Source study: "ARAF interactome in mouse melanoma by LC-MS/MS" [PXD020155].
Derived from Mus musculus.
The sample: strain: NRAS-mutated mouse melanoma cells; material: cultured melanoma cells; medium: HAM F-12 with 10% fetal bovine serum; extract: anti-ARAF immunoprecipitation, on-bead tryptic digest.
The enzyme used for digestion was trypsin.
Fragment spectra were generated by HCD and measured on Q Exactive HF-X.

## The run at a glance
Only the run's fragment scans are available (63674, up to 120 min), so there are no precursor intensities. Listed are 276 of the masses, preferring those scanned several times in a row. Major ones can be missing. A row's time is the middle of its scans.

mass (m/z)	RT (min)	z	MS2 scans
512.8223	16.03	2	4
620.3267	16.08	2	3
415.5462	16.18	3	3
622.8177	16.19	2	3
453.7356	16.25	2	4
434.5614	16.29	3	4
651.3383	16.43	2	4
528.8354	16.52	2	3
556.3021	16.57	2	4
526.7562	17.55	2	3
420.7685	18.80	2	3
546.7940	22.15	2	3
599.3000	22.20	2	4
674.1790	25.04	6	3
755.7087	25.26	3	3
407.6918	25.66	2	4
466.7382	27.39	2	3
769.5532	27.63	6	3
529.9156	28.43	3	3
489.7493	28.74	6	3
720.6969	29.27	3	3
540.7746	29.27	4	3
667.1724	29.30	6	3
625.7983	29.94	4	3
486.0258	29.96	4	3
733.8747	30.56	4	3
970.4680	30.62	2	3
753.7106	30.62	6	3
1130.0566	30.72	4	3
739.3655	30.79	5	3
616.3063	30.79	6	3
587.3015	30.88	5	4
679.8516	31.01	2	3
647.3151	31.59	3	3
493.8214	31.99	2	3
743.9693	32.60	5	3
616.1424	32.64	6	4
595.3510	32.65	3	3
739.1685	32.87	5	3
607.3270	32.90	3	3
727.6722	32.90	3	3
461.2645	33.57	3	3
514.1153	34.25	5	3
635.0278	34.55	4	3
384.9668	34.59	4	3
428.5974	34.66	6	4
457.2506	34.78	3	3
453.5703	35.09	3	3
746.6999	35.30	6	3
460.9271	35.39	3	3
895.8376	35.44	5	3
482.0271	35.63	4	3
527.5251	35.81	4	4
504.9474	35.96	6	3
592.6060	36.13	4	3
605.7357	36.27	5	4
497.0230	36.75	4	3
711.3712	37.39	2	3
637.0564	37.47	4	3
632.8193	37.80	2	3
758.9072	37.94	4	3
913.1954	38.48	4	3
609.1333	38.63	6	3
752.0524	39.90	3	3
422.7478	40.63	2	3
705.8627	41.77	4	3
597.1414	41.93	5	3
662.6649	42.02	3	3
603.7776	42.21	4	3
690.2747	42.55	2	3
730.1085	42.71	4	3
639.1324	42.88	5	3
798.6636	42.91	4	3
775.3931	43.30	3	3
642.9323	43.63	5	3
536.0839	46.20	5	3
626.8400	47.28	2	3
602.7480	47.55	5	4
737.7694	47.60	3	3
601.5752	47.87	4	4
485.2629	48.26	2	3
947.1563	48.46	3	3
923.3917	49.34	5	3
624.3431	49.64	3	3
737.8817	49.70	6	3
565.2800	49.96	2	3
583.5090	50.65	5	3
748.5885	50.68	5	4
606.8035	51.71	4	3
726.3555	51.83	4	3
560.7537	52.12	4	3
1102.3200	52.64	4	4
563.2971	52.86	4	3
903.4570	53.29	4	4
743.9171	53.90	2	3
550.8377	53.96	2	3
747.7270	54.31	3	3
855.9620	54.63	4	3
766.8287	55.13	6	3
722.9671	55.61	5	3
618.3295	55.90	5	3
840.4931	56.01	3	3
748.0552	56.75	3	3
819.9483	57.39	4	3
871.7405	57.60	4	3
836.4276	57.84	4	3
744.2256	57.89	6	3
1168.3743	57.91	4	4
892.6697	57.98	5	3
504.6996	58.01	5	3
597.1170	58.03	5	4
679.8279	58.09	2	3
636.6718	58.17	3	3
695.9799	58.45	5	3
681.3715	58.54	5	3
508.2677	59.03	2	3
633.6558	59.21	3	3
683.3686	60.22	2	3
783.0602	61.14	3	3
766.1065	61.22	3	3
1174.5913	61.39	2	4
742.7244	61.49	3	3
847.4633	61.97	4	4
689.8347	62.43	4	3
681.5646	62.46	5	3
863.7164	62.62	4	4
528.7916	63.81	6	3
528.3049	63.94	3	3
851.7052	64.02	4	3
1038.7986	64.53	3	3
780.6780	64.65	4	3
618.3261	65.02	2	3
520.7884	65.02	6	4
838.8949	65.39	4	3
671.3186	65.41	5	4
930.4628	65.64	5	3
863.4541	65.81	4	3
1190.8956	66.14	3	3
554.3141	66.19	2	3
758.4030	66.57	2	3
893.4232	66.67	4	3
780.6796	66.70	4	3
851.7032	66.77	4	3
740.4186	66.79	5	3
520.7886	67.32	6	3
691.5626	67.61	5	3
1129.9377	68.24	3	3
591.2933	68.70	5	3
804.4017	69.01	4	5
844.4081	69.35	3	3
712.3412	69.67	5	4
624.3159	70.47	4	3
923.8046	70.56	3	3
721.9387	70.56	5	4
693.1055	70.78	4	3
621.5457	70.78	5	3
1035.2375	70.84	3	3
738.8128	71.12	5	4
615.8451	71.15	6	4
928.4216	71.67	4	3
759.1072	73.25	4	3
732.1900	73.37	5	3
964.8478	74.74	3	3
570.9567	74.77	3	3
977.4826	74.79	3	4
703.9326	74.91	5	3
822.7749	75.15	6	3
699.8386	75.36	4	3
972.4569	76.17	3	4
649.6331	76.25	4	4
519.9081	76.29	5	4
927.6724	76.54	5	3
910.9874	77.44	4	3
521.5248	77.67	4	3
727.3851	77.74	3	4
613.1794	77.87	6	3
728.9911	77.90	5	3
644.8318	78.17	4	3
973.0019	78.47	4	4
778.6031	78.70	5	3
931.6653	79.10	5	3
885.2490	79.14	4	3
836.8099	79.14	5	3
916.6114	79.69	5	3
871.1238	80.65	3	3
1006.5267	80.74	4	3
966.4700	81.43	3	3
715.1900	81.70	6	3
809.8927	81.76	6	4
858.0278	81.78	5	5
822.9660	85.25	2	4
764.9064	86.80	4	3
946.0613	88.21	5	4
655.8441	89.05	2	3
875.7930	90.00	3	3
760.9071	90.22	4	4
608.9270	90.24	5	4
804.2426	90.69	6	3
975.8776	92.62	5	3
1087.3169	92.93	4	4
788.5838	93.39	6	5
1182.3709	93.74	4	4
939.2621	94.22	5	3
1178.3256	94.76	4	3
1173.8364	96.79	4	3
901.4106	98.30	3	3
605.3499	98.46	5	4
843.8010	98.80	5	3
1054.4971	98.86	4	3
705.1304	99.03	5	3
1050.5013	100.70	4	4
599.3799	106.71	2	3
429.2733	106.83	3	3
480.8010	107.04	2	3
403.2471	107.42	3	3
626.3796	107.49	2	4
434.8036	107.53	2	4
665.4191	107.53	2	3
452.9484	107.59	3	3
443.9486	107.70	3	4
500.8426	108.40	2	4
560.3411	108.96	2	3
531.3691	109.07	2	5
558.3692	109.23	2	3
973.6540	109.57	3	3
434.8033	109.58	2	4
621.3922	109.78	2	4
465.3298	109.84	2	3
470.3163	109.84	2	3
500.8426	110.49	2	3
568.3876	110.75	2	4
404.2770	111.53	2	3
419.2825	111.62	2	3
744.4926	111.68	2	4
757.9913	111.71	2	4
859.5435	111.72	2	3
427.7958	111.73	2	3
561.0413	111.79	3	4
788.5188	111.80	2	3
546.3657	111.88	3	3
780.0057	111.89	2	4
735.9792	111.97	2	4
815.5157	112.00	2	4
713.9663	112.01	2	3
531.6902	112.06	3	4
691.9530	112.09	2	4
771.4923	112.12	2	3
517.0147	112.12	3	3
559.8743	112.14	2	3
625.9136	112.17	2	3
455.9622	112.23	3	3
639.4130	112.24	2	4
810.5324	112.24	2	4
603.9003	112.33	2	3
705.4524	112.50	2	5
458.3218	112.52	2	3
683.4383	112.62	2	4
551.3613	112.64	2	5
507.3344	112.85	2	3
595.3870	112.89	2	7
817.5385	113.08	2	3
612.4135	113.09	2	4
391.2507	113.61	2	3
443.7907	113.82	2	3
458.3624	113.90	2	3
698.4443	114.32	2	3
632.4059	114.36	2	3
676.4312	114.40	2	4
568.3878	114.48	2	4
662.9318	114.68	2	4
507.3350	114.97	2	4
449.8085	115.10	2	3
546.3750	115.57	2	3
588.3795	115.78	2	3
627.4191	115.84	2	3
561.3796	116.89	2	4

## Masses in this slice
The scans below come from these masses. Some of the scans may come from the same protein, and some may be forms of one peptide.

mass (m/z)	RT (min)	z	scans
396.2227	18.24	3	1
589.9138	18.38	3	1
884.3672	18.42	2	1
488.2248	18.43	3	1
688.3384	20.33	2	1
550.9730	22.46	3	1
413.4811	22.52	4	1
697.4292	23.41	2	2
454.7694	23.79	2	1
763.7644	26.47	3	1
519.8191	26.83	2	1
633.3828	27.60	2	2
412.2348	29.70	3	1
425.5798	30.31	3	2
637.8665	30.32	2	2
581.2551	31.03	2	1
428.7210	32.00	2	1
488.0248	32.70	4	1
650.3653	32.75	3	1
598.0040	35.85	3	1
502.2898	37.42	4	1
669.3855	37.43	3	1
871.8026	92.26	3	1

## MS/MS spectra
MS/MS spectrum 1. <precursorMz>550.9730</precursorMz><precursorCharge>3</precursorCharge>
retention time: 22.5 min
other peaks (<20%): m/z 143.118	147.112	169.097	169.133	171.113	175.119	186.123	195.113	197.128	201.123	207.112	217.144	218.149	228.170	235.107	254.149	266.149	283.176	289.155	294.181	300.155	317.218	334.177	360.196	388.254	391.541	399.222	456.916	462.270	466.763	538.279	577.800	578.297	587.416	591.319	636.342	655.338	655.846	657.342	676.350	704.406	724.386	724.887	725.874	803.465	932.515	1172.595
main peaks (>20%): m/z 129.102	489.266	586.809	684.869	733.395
Best match: GKPPVPNSTVSARGQR (0.99)
Matched peaks:
  169.097 b2-NH3+
  169.133 internal PV-CO
  175.119 y1+
  186.123 b2+
  195.113 internal PP
  197.128 internal PV
  201.123 internal TV
  266.149 b3-NH3+
  283.176 b3+
  294.181 internal PPV
  360.196 y3+
  456.916 y13+++
  462.270 b5-NH3+
  489.266 y14+++
  538.279 y10++
  577.800 y11-H2O++
  578.297 y11-NH3++
  586.809 y11++
  636.342 y12++
  657.342 y6-NH3+
  676.350 y13-NH3++
  684.869 y13++
  724.386 y14-H2O++
  724.887 y14-NH3++
  733.395 y14++

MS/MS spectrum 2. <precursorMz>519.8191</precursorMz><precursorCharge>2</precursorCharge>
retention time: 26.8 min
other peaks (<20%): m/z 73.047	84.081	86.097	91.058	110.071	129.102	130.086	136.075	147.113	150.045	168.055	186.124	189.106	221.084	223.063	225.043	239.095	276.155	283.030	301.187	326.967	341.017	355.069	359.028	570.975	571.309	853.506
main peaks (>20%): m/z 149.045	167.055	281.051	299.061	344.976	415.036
Best match: GKGPILATPGK (0.40); else something else (0.60)
Matched peaks:
  84.081 immonium K-NH3
  86.097 immonium L/I
  129.102 y1-H2O+
  130.086 y1-NH3+
  147.113 y1+
  186.124 b2+
  301.187 y3+
  853.506 y9+

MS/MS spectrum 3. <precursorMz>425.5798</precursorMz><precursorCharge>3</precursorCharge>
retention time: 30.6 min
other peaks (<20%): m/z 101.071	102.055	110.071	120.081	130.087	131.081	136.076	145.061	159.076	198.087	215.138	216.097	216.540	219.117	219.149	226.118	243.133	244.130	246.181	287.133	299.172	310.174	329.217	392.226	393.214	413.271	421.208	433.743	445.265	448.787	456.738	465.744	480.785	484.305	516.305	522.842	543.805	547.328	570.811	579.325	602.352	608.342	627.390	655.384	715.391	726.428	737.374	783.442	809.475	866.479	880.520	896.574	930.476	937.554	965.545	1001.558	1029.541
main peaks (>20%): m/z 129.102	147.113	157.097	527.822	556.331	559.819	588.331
Best match: VGSAALRVQM[+15.9949]VK (0.99)
Matched peaks:
  101.071 immonium Q
  129.102 a2+
  130.087 y1-NH3+
  131.081 internal SA-CO
  145.061 internal GS
  147.113 y1+
  157.097 b2+
  159.076 internal SA
  198.087 internal GSA-H2O
  216.097 internal GSA
  226.118 b3-H2O+
  244.130 b3+
  246.181 y2+
  287.133 internal GSAA
  329.217 y3-CH4SO+
  393.214 y3+
  445.265 y7++
  448.787 y8-CH4SO++
  480.785 y8++
  484.305 y9-CH4SO++
  516.305 y9++
  527.822 y10-CH4SO++
  556.331 y11-CH4SO++
  559.819 y10++
  579.325 y11-H2O++
  588.331 y11++
  627.390 a7+
  655.384 b7+
  965.545 b10-CH4SO+
  1001.558 a10+
  1029.541 b10+

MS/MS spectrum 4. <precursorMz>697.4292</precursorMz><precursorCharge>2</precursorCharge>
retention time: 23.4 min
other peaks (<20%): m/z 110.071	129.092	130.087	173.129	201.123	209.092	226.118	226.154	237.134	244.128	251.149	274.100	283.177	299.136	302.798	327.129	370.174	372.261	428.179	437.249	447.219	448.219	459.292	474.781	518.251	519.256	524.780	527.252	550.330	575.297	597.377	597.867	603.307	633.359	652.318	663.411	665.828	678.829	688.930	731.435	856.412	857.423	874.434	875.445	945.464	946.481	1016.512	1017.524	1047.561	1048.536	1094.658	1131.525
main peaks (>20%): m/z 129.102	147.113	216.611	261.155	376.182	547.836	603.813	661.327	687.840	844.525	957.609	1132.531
Best match: TVVHLLSGKSPKK (0.99)
Matched peaks:
  110.071 immonium H
  129.102 y1-H2O+
  130.087 y1-NH3+
  147.113 y1+
  173.129 a2+
  201.123 b2+
  372.261 y3+
  437.249 b4+
  459.292 y4+
  547.836 y10++
  550.330 b5+
  597.377 y11++
  663.411 b6+
  731.435 y7+
  844.525 y8+
  957.609 y9+
  1094.658 y10+

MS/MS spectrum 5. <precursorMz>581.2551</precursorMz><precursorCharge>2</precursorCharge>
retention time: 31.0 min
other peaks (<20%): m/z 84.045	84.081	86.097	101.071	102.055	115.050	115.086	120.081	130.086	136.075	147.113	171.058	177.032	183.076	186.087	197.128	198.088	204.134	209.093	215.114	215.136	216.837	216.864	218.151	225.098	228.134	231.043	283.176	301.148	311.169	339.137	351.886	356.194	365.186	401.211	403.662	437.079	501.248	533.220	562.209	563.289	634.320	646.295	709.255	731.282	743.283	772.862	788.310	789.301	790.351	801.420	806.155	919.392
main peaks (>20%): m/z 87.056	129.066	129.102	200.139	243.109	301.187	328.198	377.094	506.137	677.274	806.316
Best match: GANLPC[+305.0682]PGK (0.90)
Matched peaks:
  84.081 immonium K-NH3
  86.097 immonium L/I
  87.056 immonium N
  101.071 a2+
  129.066 b2+
  129.102 y1-H2O+
  130.086 y1-NH3+
  147.113 y1+
  186.087 internal AN
  200.139 internal NL-CO
  204.134 y2+
  215.114 a3+
  225.098 b3-H2O+
  228.134 internal NL
  243.109 b3+
  283.176 y3-H2O+
  301.187 y3+
  328.198 a4+
  356.194 b4+
  403.662 y5++
  506.137 internal PC[+305.0682]
  806.316 y5+
  919.392 y6+

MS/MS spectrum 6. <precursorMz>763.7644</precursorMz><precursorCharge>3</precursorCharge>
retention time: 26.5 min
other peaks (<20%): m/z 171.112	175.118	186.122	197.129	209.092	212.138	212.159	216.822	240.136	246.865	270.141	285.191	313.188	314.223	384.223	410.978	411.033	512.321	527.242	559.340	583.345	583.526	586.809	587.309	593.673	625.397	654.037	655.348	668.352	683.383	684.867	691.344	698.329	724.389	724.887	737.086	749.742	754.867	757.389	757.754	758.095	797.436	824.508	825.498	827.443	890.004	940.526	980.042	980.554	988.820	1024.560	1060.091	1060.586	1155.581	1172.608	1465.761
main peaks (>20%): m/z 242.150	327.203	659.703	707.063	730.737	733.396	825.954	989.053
Against scan 1, the neutral mass is about 638.37 Da heavier. Shared peaks include that scan's y1+, y11++, y13++ and y14++. Shifted by that mass: scan 1's b2+ to 824.508 (b9+ here).
Best match: AVAAPTKGKPPVPNSTVSARGQR (0.99)
Matched peaks:
  171.112 b2+
  175.118 y1+
  186.122 internal KG
  197.129 internal PV
  240.136 internal AAP
  242.150 b3+
  285.191 a4+
  313.188 b4+
  327.203 internal PTK
  384.223 internal PTKG
  512.321 internal PTKGK
  559.340 b12++
  586.809 y11++
  587.309 y11++ iso1
  683.383 y20+++
  684.867 y13++
  707.063 y21+++
  724.389 y14-H2O++
  724.887 y14-NH3++
  733.396 y14++
  757.754 prec-H2O+++
  758.095 prec-NH3+++
  797.436 y15++
  824.508 b9+
  825.954 y16++
  890.004 y17++
  940.526 y18++
  980.042 y19-H2O++
  989.053 y19++
  1024.560 y20++
  1060.091 y21++
  1060.586 y21++ iso1
  1155.581 y11-NH3+
  1172.608 y11+

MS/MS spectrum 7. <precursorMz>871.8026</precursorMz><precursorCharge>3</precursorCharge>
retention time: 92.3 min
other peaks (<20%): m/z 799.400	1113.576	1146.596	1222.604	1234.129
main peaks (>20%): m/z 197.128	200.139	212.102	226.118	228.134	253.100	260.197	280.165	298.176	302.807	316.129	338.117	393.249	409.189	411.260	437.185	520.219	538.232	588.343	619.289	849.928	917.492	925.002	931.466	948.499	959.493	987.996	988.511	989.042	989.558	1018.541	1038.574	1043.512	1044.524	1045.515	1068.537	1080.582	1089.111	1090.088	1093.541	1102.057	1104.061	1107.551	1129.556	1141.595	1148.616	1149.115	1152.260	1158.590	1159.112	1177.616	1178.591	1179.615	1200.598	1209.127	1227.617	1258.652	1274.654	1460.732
Best match: PVTLLDIYTHWQQTSELGQKQK (0.90)
Matched peaks:
  197.128 b2+
  280.165 b3-H2O+
  298.176 b3+
  393.249 b4-H2O+
  411.260 b4+
  588.343 y5+
  799.400 y13++
  849.928 y14++
  917.492 y8+
  931.466 y15++
  987.996 y16++
  1018.541 y9+
  1045.515 y17++
  1093.541 y18-NH3++
  1102.057 y18++
  1146.596 y10+
  1158.590 y19++
  1200.598 y20-NH3++
  1209.127 y20++
  1234.129 b21++
  1258.652 y21++
  1274.654 y11+
  1460.732 y12+

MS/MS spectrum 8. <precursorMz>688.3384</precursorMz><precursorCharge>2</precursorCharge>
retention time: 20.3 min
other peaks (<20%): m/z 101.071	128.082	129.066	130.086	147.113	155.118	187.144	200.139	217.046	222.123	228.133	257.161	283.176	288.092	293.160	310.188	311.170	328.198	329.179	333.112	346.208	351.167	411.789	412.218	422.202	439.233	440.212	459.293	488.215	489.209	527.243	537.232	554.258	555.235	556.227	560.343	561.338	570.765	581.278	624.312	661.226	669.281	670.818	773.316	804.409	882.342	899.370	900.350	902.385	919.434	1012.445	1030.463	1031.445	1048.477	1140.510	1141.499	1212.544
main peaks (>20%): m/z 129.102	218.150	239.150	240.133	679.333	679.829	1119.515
Best match: QKAEDDETLQAK (0.99)
Matched peaks:
  101.071 a1+
  129.102 y1-H2O+
  130.086 y1-NH3+
  147.113 y1+
  200.139 y2-H2O+
  218.150 y2+
  239.150 b2-H2O+
  240.133 b2-NH3+
  257.161 b2+
  310.188 b3-H2O+
  311.170 b3-NH3+
  328.198 b3+
  329.179 y3-NH3+
  346.208 y3+
  439.233 b4-H2O+
  440.212 b4-NH3+
  459.293 y4+
  554.258 b5-H2O+
  555.235 b5-NH3+
  560.343 y5+
  570.765 b10-H2O++
  624.312 y11++
  669.281 b6-H2O+
  679.333 prec-H2O++
  679.829 prec-NH3++
  804.409 y7+
  899.370 b8-H2O+
  900.350 b8-NH3+
  919.434 y8+
  1030.463 b9+
  1031.445 y9-NH3+
  1048.477 y9+
  1119.515 y10+
  1140.510 b10-H2O+
  1141.499 b10-NH3+
  1212.544 b11-NH3+

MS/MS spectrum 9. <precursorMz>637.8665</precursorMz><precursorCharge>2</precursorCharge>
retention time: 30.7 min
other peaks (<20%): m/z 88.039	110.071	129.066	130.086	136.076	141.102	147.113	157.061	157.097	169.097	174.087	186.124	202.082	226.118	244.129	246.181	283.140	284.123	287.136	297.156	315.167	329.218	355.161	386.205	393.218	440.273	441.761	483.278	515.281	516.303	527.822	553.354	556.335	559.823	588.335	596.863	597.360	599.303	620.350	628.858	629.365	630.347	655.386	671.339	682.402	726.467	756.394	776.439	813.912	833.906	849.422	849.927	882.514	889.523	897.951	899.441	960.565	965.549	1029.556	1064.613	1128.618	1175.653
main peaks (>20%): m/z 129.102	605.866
Same neutral mass as scan 3, at another charge and at about the same time. The peaks in common include scan 3's b7+, b10+, y1+, y2+, y3+, y9++, y10++ and y11++.
Best match: VGSAALRVQM[+15.9949]VK (0.99)
Matched peaks:
  129.102 a2+
  130.086 y1-NH3+
  147.113 y1+
  157.097 b2+
  226.118 b3-H2O+
  244.129 b3+
  246.181 y2+
  287.136 internal GSAA
  297.156 b4-H2O+
  315.167 b4+
  329.218 y3-CH4SO+
  386.205 b5+
  393.218 y3+
  441.761 b9++
  515.281 b10++
  516.303 y9++
  527.822 y10-CH4SO++
  556.335 y11-CH4SO++
  559.823 y10++
  588.335 y11++
  605.866 prec-CH4SO++
  620.350 y5+
  628.858 prec-H2O++
  629.365 prec-NH3++
  655.386 b7+
  776.439 y6+
  882.514 b9+
  889.523 y7+
  960.565 y8+
  965.549 b10-CH4SO+
  1029.556 b10+
  1064.613 b11-CH4SO+
  1128.618 b11+
  1175.653 y11+

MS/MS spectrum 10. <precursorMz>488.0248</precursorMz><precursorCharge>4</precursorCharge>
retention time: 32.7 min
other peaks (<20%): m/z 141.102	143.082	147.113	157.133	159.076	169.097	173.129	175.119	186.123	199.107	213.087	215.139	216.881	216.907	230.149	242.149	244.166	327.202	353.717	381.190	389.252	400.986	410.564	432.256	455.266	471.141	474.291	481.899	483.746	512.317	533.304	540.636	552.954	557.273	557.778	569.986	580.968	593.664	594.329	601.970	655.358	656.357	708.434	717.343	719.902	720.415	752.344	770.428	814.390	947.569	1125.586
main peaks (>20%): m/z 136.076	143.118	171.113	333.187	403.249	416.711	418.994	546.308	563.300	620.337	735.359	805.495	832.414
Relative to scan 6, this peptide measures about 340.20 Da lighter. Shared peaks include scan 6's b2+, b3+ and y1+. Shifted by that mass, divided by the ion's charge: that scan's y11+ to 832.414 (y8+ here), y11++ to 416.711 (y8++ here), y14++ to 563.300 (y11++ here), y17++ to 719.902 (y14++ here), y18++ to 770.428 (y15++ here).
Best match: AVAAPTKGKPPVPN[+0.9840]STVSAR (0.99)
Matched peaks:
  141.102 internal AP-CO
  143.082 internal AA
  143.118 a2+
  159.076 internal SA
  169.097 internal AP
  171.113 b2+
  175.119 y1+
  186.123 internal KG
  199.107 internal PT
  213.087 internal PN[+0.9840]
  230.149 internal TK
  242.149 b3+
  327.202 internal PTK
  333.187 y3+
  416.711 y8++
  432.256 y4+
  512.317 internal PTKGK
  533.304 y5+
  546.308 y16+++
  563.300 y11++
  569.986 y17+++
  593.664 y18+++
  620.337 y6+
  719.902 y14++
  735.359 y7+
  770.428 y15++
  832.414 y8+
  1125.586 y11+

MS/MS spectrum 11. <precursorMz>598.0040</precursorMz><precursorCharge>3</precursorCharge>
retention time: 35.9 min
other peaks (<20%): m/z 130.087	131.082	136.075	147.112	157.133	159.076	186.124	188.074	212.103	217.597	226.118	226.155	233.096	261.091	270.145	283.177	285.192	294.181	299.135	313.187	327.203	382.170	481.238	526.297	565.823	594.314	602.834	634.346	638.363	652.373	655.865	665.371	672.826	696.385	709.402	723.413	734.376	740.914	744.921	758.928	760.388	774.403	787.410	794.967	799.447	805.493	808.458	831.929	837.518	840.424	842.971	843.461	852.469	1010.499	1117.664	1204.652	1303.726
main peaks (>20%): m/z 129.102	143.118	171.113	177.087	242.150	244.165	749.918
Relative to scan 6, this peptide measures about 497.28 Da lighter. Shared peaks include that scan's b2+, b3+ and b4+.
Best match: AVAAPTKGKPPVPNSTVSA (0.85); else something else (0.15)
Matched peaks:
  143.118 a2+
  159.076 y2-H2O+
  171.113 b2+
  177.087 y2+
  242.150 b3+
  270.145 internal APT
  283.177 internal GKP
  285.192 a4+
  294.181 internal PPV
  299.135 internal PNS
  313.187 b4+
  327.203 internal PTK
  749.918 b16-H2O++
  758.928 b16++
  774.403 y8+
  808.458 b17++
  842.971 b18-H2O++
  843.461 b18-NH3++
  852.469 y18-NH3++
  1117.664 b12+

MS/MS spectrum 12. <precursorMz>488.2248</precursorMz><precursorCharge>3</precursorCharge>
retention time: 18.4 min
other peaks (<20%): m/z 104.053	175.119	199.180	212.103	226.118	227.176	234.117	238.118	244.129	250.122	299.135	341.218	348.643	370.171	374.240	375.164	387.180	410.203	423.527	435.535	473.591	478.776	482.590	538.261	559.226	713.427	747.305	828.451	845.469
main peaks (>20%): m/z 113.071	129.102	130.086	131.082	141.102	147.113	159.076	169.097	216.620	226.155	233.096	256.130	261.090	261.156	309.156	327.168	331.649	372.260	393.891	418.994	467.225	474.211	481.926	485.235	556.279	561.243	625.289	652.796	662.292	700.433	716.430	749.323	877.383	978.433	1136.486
Best match: GTPASATGASTSSHCK (0.99)
Matched peaks:
  129.102 y1-H2O+
  130.086 y1-NH3+
  131.082 a2+
  141.102 internal PA-CO
  147.113 y1+
  159.076 b2+
  169.097 internal PA
  233.096 y2-NH3+
  238.118 b3-H2O+
  250.122 y2+
  256.130 b3+
  309.156 b4-H2O+
  327.168 b4+
  331.649 y6++
  375.164 y7++
  387.180 y3+
  435.535 y14+++
  467.225 b6-H2O+
  474.211 y4+
  485.235 b6+
  561.243 y5+
  625.289 b8-H2O+
  652.796 y14++
  662.292 y6+
  749.323 y7+
  877.383 y9+
  978.433 y10+
  1136.486 y12+

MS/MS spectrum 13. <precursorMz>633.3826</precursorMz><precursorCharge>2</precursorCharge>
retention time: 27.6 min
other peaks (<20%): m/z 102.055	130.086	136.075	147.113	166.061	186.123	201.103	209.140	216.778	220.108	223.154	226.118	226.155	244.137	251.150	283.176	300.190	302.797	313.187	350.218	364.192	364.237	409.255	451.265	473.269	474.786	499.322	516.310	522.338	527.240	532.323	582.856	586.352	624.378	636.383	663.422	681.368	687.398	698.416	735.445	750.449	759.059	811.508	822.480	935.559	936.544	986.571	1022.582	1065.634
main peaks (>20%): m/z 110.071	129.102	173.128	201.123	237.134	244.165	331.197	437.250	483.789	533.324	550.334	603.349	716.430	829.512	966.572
Compared with scan 4, the neutral mass is about 128.09 Da lighter. Recurring here: that scan's b2+, b4+, b5+, b6+ and y1+. Shifted by that mass: scan 4's y3+ to 244.165 (y2+ here), y4+ to 331.197 (y3+ here), y7+ to 603.349 (y6+ here), y8+ to 716.430 (y7+ here), y9+ to 829.512 (y8+ here).
Best match: TVVHLLSGKSPK (0.99)
Matched peaks:
  110.071 immonium H
  129.102 y1-H2O+
  130.086 y1-NH3+
  147.113 y1+
  173.128 a2+
  186.123 internal GK
  201.123 b2+
  209.140 internal VH-CO
  223.154 internal HL-CO
  226.155 y2-H2O+
  237.134 internal VH
  244.165 y2+
  251.150 internal HL
  300.190 b3+
  313.187 y3-H2O+
  331.197 y3+
  350.218 internal VHL
  364.237 internal HLL
  409.255 a4+
  437.250 b4+
  451.265 internal HLLS
  474.786 y9-H2O++
  483.789 y9++
  516.310 y5+
  522.338 a5+
  532.323 b5-H2O+
  533.324 y10++
  550.334 b5+
  582.856 y11++
  603.349 y6+
  624.378 prec-H2O++
  663.422 b6+
  698.416 y7-H2O+
  716.430 y7+
  750.449 b7+
  811.508 y8-H2O+
  829.512 y8+
  935.559 b9+
  966.572 y9+
  1065.634 y10+

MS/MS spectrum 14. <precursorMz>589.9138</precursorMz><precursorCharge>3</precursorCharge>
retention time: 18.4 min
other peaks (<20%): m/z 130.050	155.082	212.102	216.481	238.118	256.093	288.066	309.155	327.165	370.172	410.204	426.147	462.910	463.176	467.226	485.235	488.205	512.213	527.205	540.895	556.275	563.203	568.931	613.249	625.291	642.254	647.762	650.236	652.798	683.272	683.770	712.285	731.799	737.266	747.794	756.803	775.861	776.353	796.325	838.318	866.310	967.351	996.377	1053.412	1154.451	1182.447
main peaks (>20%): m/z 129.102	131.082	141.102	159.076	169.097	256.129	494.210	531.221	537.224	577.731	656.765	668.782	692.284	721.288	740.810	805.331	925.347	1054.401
Compared with scan 12, this peptide measures about 305.07 Da heavier. The peaks in common include that scan's b2+, b3+, b4+ and b6+. Moved by the same mass, divided by the ion's charge: that scan's y5+ to 866.310, y6+ to 967.351, y7+ to 1054.401, y9+ to 1182.447, y14++ to 805.331.
Best match: GTPASATGASTSSHC[+305.0682]K (0.85); else something else (0.15)
Matched peaks:
  129.102 y1-H2O+
  131.082 a2+
  159.076 b2+
  238.118 b3-H2O+
  256.129 b3+
  309.155 b4-H2O+
  327.165 b4+
  467.226 b6-H2O+
  485.235 b6+
  537.224 y14+++
  625.291 b8-H2O+
  642.254 y10++
  712.285 y12-H2O++
  721.288 y12++
  747.794 y13-H2O++
  756.803 y13++
  796.325 y14-H2O++
  805.331 y14++
  866.310 y5+
  967.351 y6+
  1054.401 y7+
  1182.447 y9+

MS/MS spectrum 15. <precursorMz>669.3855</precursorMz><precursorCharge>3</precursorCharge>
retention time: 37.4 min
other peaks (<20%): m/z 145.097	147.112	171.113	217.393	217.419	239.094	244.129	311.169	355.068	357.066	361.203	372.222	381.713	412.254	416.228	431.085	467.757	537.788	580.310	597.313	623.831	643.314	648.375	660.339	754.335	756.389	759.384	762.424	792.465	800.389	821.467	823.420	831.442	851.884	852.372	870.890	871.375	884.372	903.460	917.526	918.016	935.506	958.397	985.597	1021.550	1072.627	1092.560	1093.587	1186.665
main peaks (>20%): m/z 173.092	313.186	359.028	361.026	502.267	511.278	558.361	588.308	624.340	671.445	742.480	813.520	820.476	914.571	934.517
Best match: ATPRPTPVNSATAALPSKVK (0.99)
Matched peaks:
  145.097 a2+
  147.112 y1+
  173.092 b2+
  244.129 internal ATA
  311.169 internal PVN
  313.186 internal PSK
  361.203 b7++
  412.254 internal PSKV
  467.757 b9++
  502.267 b10-H2O++
  511.278 b10++
  537.788 b11-H2O++
  558.361 y5+
  588.308 b12-H2O++
  597.313 b12++
  623.831 b13-H2O++
  624.340 b6+
  671.445 y6+
  742.480 y7+
  813.520 y8+
  820.476 b8+
  914.571 y9+
  917.526 y18++
  934.517 b9+
  985.597 y10+
  1021.550 b10+
  1072.627 y11+
  1092.560 b11+
  1186.665 y12+

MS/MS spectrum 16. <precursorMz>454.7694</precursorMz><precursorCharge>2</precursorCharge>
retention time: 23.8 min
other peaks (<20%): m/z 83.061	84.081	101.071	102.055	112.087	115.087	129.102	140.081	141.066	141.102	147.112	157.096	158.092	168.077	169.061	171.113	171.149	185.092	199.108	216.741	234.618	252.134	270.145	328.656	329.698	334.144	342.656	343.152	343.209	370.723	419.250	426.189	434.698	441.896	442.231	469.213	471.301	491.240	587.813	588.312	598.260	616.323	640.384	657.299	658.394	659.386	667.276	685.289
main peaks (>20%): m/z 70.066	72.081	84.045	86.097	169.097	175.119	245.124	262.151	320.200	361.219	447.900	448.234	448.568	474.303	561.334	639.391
Best match: APTPAKPAR (0.99)
Matched peaks:
  70.066 immonium P
  84.081 immonium K-NH3
  112.087 immonium R-NH3
  141.102 a2+
  158.092 y1-NH3+
  169.097 b2+
  175.119 y1+
  252.134 b3-H2O+
  270.145 b3+
  320.200 y6++
  343.209 y3+
  370.723 y7++
  419.250 y8++
  471.301 y4+
  639.391 y6+

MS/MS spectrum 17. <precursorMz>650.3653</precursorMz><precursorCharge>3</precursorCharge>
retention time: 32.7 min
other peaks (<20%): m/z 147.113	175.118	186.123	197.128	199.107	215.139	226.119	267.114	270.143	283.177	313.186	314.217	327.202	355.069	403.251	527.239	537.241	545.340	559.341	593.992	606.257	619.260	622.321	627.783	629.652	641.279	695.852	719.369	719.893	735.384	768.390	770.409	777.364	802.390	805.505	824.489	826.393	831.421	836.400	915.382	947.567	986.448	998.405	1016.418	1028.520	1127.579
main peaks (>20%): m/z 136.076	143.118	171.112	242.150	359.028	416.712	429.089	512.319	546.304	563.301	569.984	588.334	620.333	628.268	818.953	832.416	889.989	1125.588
The same neutral mass as scan 10, at another charge and at about the same time. Recurring here: scan 10's y1+, y6+, y8+, y8++, y11+, y11++, y14++ and y17+++.
Best match: AVAAPTKGKPPVPN[+0.9840]STVSAR (0.90)
Matched peaks:
  143.118 a2+
  171.112 b2+
  175.118 y1+
  186.123 internal KG
  197.128 internal PV
  199.107 internal PT
  242.150 b3+
  270.143 internal APT
  283.177 internal GKP
  313.186 b4+
  314.217 internal KGK
  327.202 internal PTK
  416.712 y8++
  512.319 internal PTKGK
  559.341 b12++
  563.301 y11++
  569.984 y17+++
  620.333 y6+
  719.893 y14++
  818.953 y16++
  824.489 b9+
  832.416 y8+
  889.989 y18++
  1028.520 y10+
  1125.588 y11+

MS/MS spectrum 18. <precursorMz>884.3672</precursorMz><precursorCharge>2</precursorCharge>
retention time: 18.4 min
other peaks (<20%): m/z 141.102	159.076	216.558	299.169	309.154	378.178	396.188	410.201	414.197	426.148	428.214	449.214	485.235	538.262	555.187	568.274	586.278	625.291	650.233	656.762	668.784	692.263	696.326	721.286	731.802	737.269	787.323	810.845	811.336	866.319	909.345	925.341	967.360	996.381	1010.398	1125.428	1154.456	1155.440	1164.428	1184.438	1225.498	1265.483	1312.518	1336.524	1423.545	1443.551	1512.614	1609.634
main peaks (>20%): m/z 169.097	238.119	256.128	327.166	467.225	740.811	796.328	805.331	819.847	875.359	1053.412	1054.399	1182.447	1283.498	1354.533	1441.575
Same neutral mass as scan 14, in a different charge state and at about the same time. Shared peaks include scan 14's b4+, b6+, y5+, y6+, y7+, y9+, y12++ and y14++.
Best match: GTPASATGASTSSHC[+305.0682]K (0.90)
Matched peaks:
  141.102 internal PA-CO
  159.076 b2+
  169.097 internal PA
  238.119 b3-H2O+
  256.128 b3+
  299.169 a4+
  309.154 b4-H2O+
  327.166 b4+
  396.188 b5-H2O+
  414.197 b5+
  428.214 internal PASAT
  467.225 b6-H2O+
  485.235 b6+
  555.187 y2+
  568.274 b7-H2O+
  586.278 b7+
  625.291 b8-H2O+
  696.326 b9-H2O+
  721.286 y12++
  796.328 y14-H2O++
  805.331 y14++
  866.319 y5+
  875.359 prec-H2O++
  967.360 y6+
  1054.399 y7+
  1125.428 y8+
  1164.428 y9-H2O+
  1182.447 y9+
  1265.483 y10-H2O+
  1283.498 y10+
  1336.524 y11-H2O+
  1354.533 y11+
  1423.545 y12-H2O+
  1441.575 y12+
  1512.614 y13+

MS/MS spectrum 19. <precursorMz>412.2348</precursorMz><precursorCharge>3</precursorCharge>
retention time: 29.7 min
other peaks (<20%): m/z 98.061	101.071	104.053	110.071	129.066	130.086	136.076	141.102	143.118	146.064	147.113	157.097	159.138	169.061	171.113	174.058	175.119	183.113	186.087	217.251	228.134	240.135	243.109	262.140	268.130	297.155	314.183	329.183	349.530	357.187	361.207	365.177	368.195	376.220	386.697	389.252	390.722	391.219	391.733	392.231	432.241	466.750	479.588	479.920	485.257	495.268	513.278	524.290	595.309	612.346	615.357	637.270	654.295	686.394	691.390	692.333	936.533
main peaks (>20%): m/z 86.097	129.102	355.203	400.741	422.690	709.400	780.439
Best match: LGQGVAPVHTQK (0.99)
Matched peaks:
  86.097 immonium L/I
  101.071 immonium Q
  110.071 immonium H
  129.102 y1-H2O+
  130.086 y1-NH3+
  143.118 a2+
  147.113 y1+
  171.113 b2+
  228.134 internal GVA
  243.109 internal GQG
  355.203 y6++
  376.220 y3+
  390.722 y7++
  495.268 y4-H2O+
  513.278 y4+
  612.346 y5+
  691.390 y6-H2O+
  709.400 y6+
  780.439 y7+
  936.533 y9+

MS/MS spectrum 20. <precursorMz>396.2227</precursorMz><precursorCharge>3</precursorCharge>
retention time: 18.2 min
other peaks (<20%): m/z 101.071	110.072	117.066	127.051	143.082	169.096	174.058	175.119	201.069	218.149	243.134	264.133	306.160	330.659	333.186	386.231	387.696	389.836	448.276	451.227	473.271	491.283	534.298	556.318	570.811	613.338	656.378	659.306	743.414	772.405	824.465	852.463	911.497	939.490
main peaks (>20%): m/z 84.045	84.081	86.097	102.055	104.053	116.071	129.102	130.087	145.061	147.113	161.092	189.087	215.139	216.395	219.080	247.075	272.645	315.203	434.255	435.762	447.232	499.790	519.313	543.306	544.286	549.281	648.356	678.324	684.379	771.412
Best match: TSQVRAASAPAK (0.99)
Matched peaks:
  84.045 immonium Q-NH3
  84.081 immonium K-NH3
  101.071 immonium Q
  129.102 y1-H2O+
  130.087 y1-NH3+
  147.113 y1+
  161.092 a2+
  189.087 b2+
  218.149 y2+
  315.203 y3+
  386.231 y8++
  435.762 y9++
  473.271 y5+
  499.790 y10++
  534.298 y11-H2O++
  543.306 y11++

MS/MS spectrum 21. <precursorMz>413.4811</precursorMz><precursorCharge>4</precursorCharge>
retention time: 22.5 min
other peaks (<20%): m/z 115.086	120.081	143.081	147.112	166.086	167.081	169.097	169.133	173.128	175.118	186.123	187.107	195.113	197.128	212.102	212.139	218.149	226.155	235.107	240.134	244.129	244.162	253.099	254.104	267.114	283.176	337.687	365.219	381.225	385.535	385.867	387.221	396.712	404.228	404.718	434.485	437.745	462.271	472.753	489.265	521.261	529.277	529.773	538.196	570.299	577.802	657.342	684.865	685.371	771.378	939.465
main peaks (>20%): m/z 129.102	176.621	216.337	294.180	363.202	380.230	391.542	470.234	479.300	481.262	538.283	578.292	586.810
The same neutral mass as scan 1, at another charge and at about the same time. The peaks in common include that scan's b2+, b3+, y1+, y10++, y11++ and y13++.
Best match: GKPPVPNSTVSARGQR (0.99)
Matched peaks:
  169.097 b2-NH3+
  169.133 internal PV-CO
  175.118 y1+
  186.123 b2+
  187.107 internal VS
  195.113 internal PP
  197.128 internal PV
  212.102 internal PN
  226.155 internal KP
  283.176 b3+
  294.180 internal PPV
  337.687 y6++
  363.202 b4-NH3+
  380.230 b4+
  387.221 y7++
  391.542 y11+++
  437.745 y8++
  462.271 b5-NH3+
  472.753 y9-NH3++
  479.300 b5+
  481.262 y9++
  529.277 y10-H2O++
  529.773 y10-NH3++
  538.283 y10++
  577.802 y11-H2O++
  578.292 y11-NH3++
  586.810 y11++
  657.342 y6-NH3+
  684.865 y13++
  685.371 y13++ iso1

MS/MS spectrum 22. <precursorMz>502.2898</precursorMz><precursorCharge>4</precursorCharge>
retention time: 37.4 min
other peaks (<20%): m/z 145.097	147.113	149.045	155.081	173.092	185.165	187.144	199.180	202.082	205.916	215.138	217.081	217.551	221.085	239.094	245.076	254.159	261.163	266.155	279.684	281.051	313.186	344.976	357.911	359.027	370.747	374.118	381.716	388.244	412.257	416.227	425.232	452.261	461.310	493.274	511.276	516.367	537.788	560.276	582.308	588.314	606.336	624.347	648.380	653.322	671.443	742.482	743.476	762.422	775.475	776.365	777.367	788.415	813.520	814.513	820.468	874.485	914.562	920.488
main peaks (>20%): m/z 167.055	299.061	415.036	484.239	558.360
The same neutral mass as scan 15, at another charge and at about the same time. Shared peaks include that scan's b8+, b10++, y1+, y5+, y6+, y7+, y8+ and y9+.
Best match: ATPRPTPVNSATAALPSKVK (0.99)
Matched peaks:
  145.097 a2+
  147.113 y1+
  155.081 b2-H2O+
  173.092 b2+
  279.684 y5++
  313.186 internal PSK
  412.257 internal PSKV
  452.261 internal TPRP
  461.310 y4+
  511.276 b10++
  537.788 b11-H2O++
  558.360 y5+
  588.314 b12-H2O++
  606.336 b6-H2O+
  624.347 b6+
  648.380 internal PRPTPV
  671.443 y6+
  742.482 y7+
  813.520 y8+
  820.468 b8+
  914.562 y9+

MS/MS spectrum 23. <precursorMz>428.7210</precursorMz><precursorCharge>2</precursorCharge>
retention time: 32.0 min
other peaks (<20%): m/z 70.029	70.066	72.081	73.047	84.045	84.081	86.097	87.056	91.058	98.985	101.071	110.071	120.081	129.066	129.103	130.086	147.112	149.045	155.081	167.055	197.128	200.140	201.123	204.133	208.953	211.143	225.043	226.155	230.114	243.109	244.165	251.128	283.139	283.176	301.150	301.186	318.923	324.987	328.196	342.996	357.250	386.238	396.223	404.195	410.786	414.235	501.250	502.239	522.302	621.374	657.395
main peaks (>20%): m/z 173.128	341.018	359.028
Compared with scan 5, this peptide measures about 305.07 Da lighter. Recurring here: that scan's b2+, b3+, y1+, y2+ and y3+. Shifted by that mass, divided by the ion's charge: that scan's y5+ to 501.250, y5++ to 251.128.
Best match: GANLPCPGK (0.90)
Matched peaks:
  70.066 immonium P
  84.081 immonium K-NH3
  86.097 immonium L/I
  87.056 immonium N
  101.071 a2+
  129.066 b2+
  129.103 y1-H2O+
  130.086 y1-NH3+
  147.112 y1+
  204.133 y2+
  243.109 b3+
  251.128 y5++
  283.176 y3-H2O+
  301.186 y3+
  404.195 y4+
  501.250 y5+

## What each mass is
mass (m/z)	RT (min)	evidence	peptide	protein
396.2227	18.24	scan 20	TSQVRAASAPAK	Tcof1
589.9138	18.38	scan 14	GTPASATGASTSSHC[+305.0682]K	Tcof1
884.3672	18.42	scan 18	GTPASATGASTSSHC[+305.0682]K	Tcof1
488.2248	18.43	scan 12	GTPASATGASTSSHCK	Tcof1
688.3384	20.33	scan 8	QKAEDDETLQAK	Tcof1
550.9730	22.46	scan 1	GKPPVPNSTVSARGQR	Tcof1
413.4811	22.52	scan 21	GKPPVPNSTVSARGQR	Tcof1
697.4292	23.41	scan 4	TVVHLLSGKSPKK	Tcof1
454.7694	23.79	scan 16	APTPAKPAR	Tcof1
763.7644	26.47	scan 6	AVAAPTKGKPPVPNSTVSARGQR	Tcof1
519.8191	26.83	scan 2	GKGPILATPGK (only a guess)	Tcof1, if the peptide is right
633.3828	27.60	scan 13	TVVHLLSGKSPK	Tcof1
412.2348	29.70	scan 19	LGQGVAPVHTQK	Tcof1
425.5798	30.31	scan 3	VGSAALRVQM[+15.9949]VK	Tcof1
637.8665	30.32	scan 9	VGSAALRVQM[+15.9949]VK	Tcof1
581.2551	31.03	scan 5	GANLPC[+305.0682]PGK	Tcof1
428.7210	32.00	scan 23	GANLPCPGK	Tcof1
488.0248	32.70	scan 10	AVAAPTKGKPPVPN[+0.9840]STVSAR	Tcof1
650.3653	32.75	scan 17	AVAAPTKGKPPVPN[+0.9840]STVSAR	Tcof1
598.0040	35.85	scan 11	AVAAPTKGKPPVPNSTVSA	Tcof1
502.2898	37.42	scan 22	ATPRPTPVNSATAALPSKVK	Tcof1
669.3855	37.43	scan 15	ATPRPTPVNSATAALPSKVK	Tcof1
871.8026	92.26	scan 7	PVTLLDIYTHWQQTSELGQKQK	Tcof1

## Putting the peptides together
- Scans 1, 3, 4, 5, 6, 7, 8, 9, 10, 11, 12, 13, 14, 15, 16, 17, 18, 19, 20, 21, 22 and 23: 15 peptides of Treacle protein (Tcof1, O08784). These scans cover residues 43-74, 103-122, 145-157, 246-254, 460-480, 566-581, 638-649, 708-730 and 781-792 of its 1320 residues. Scan 2 may belong here too.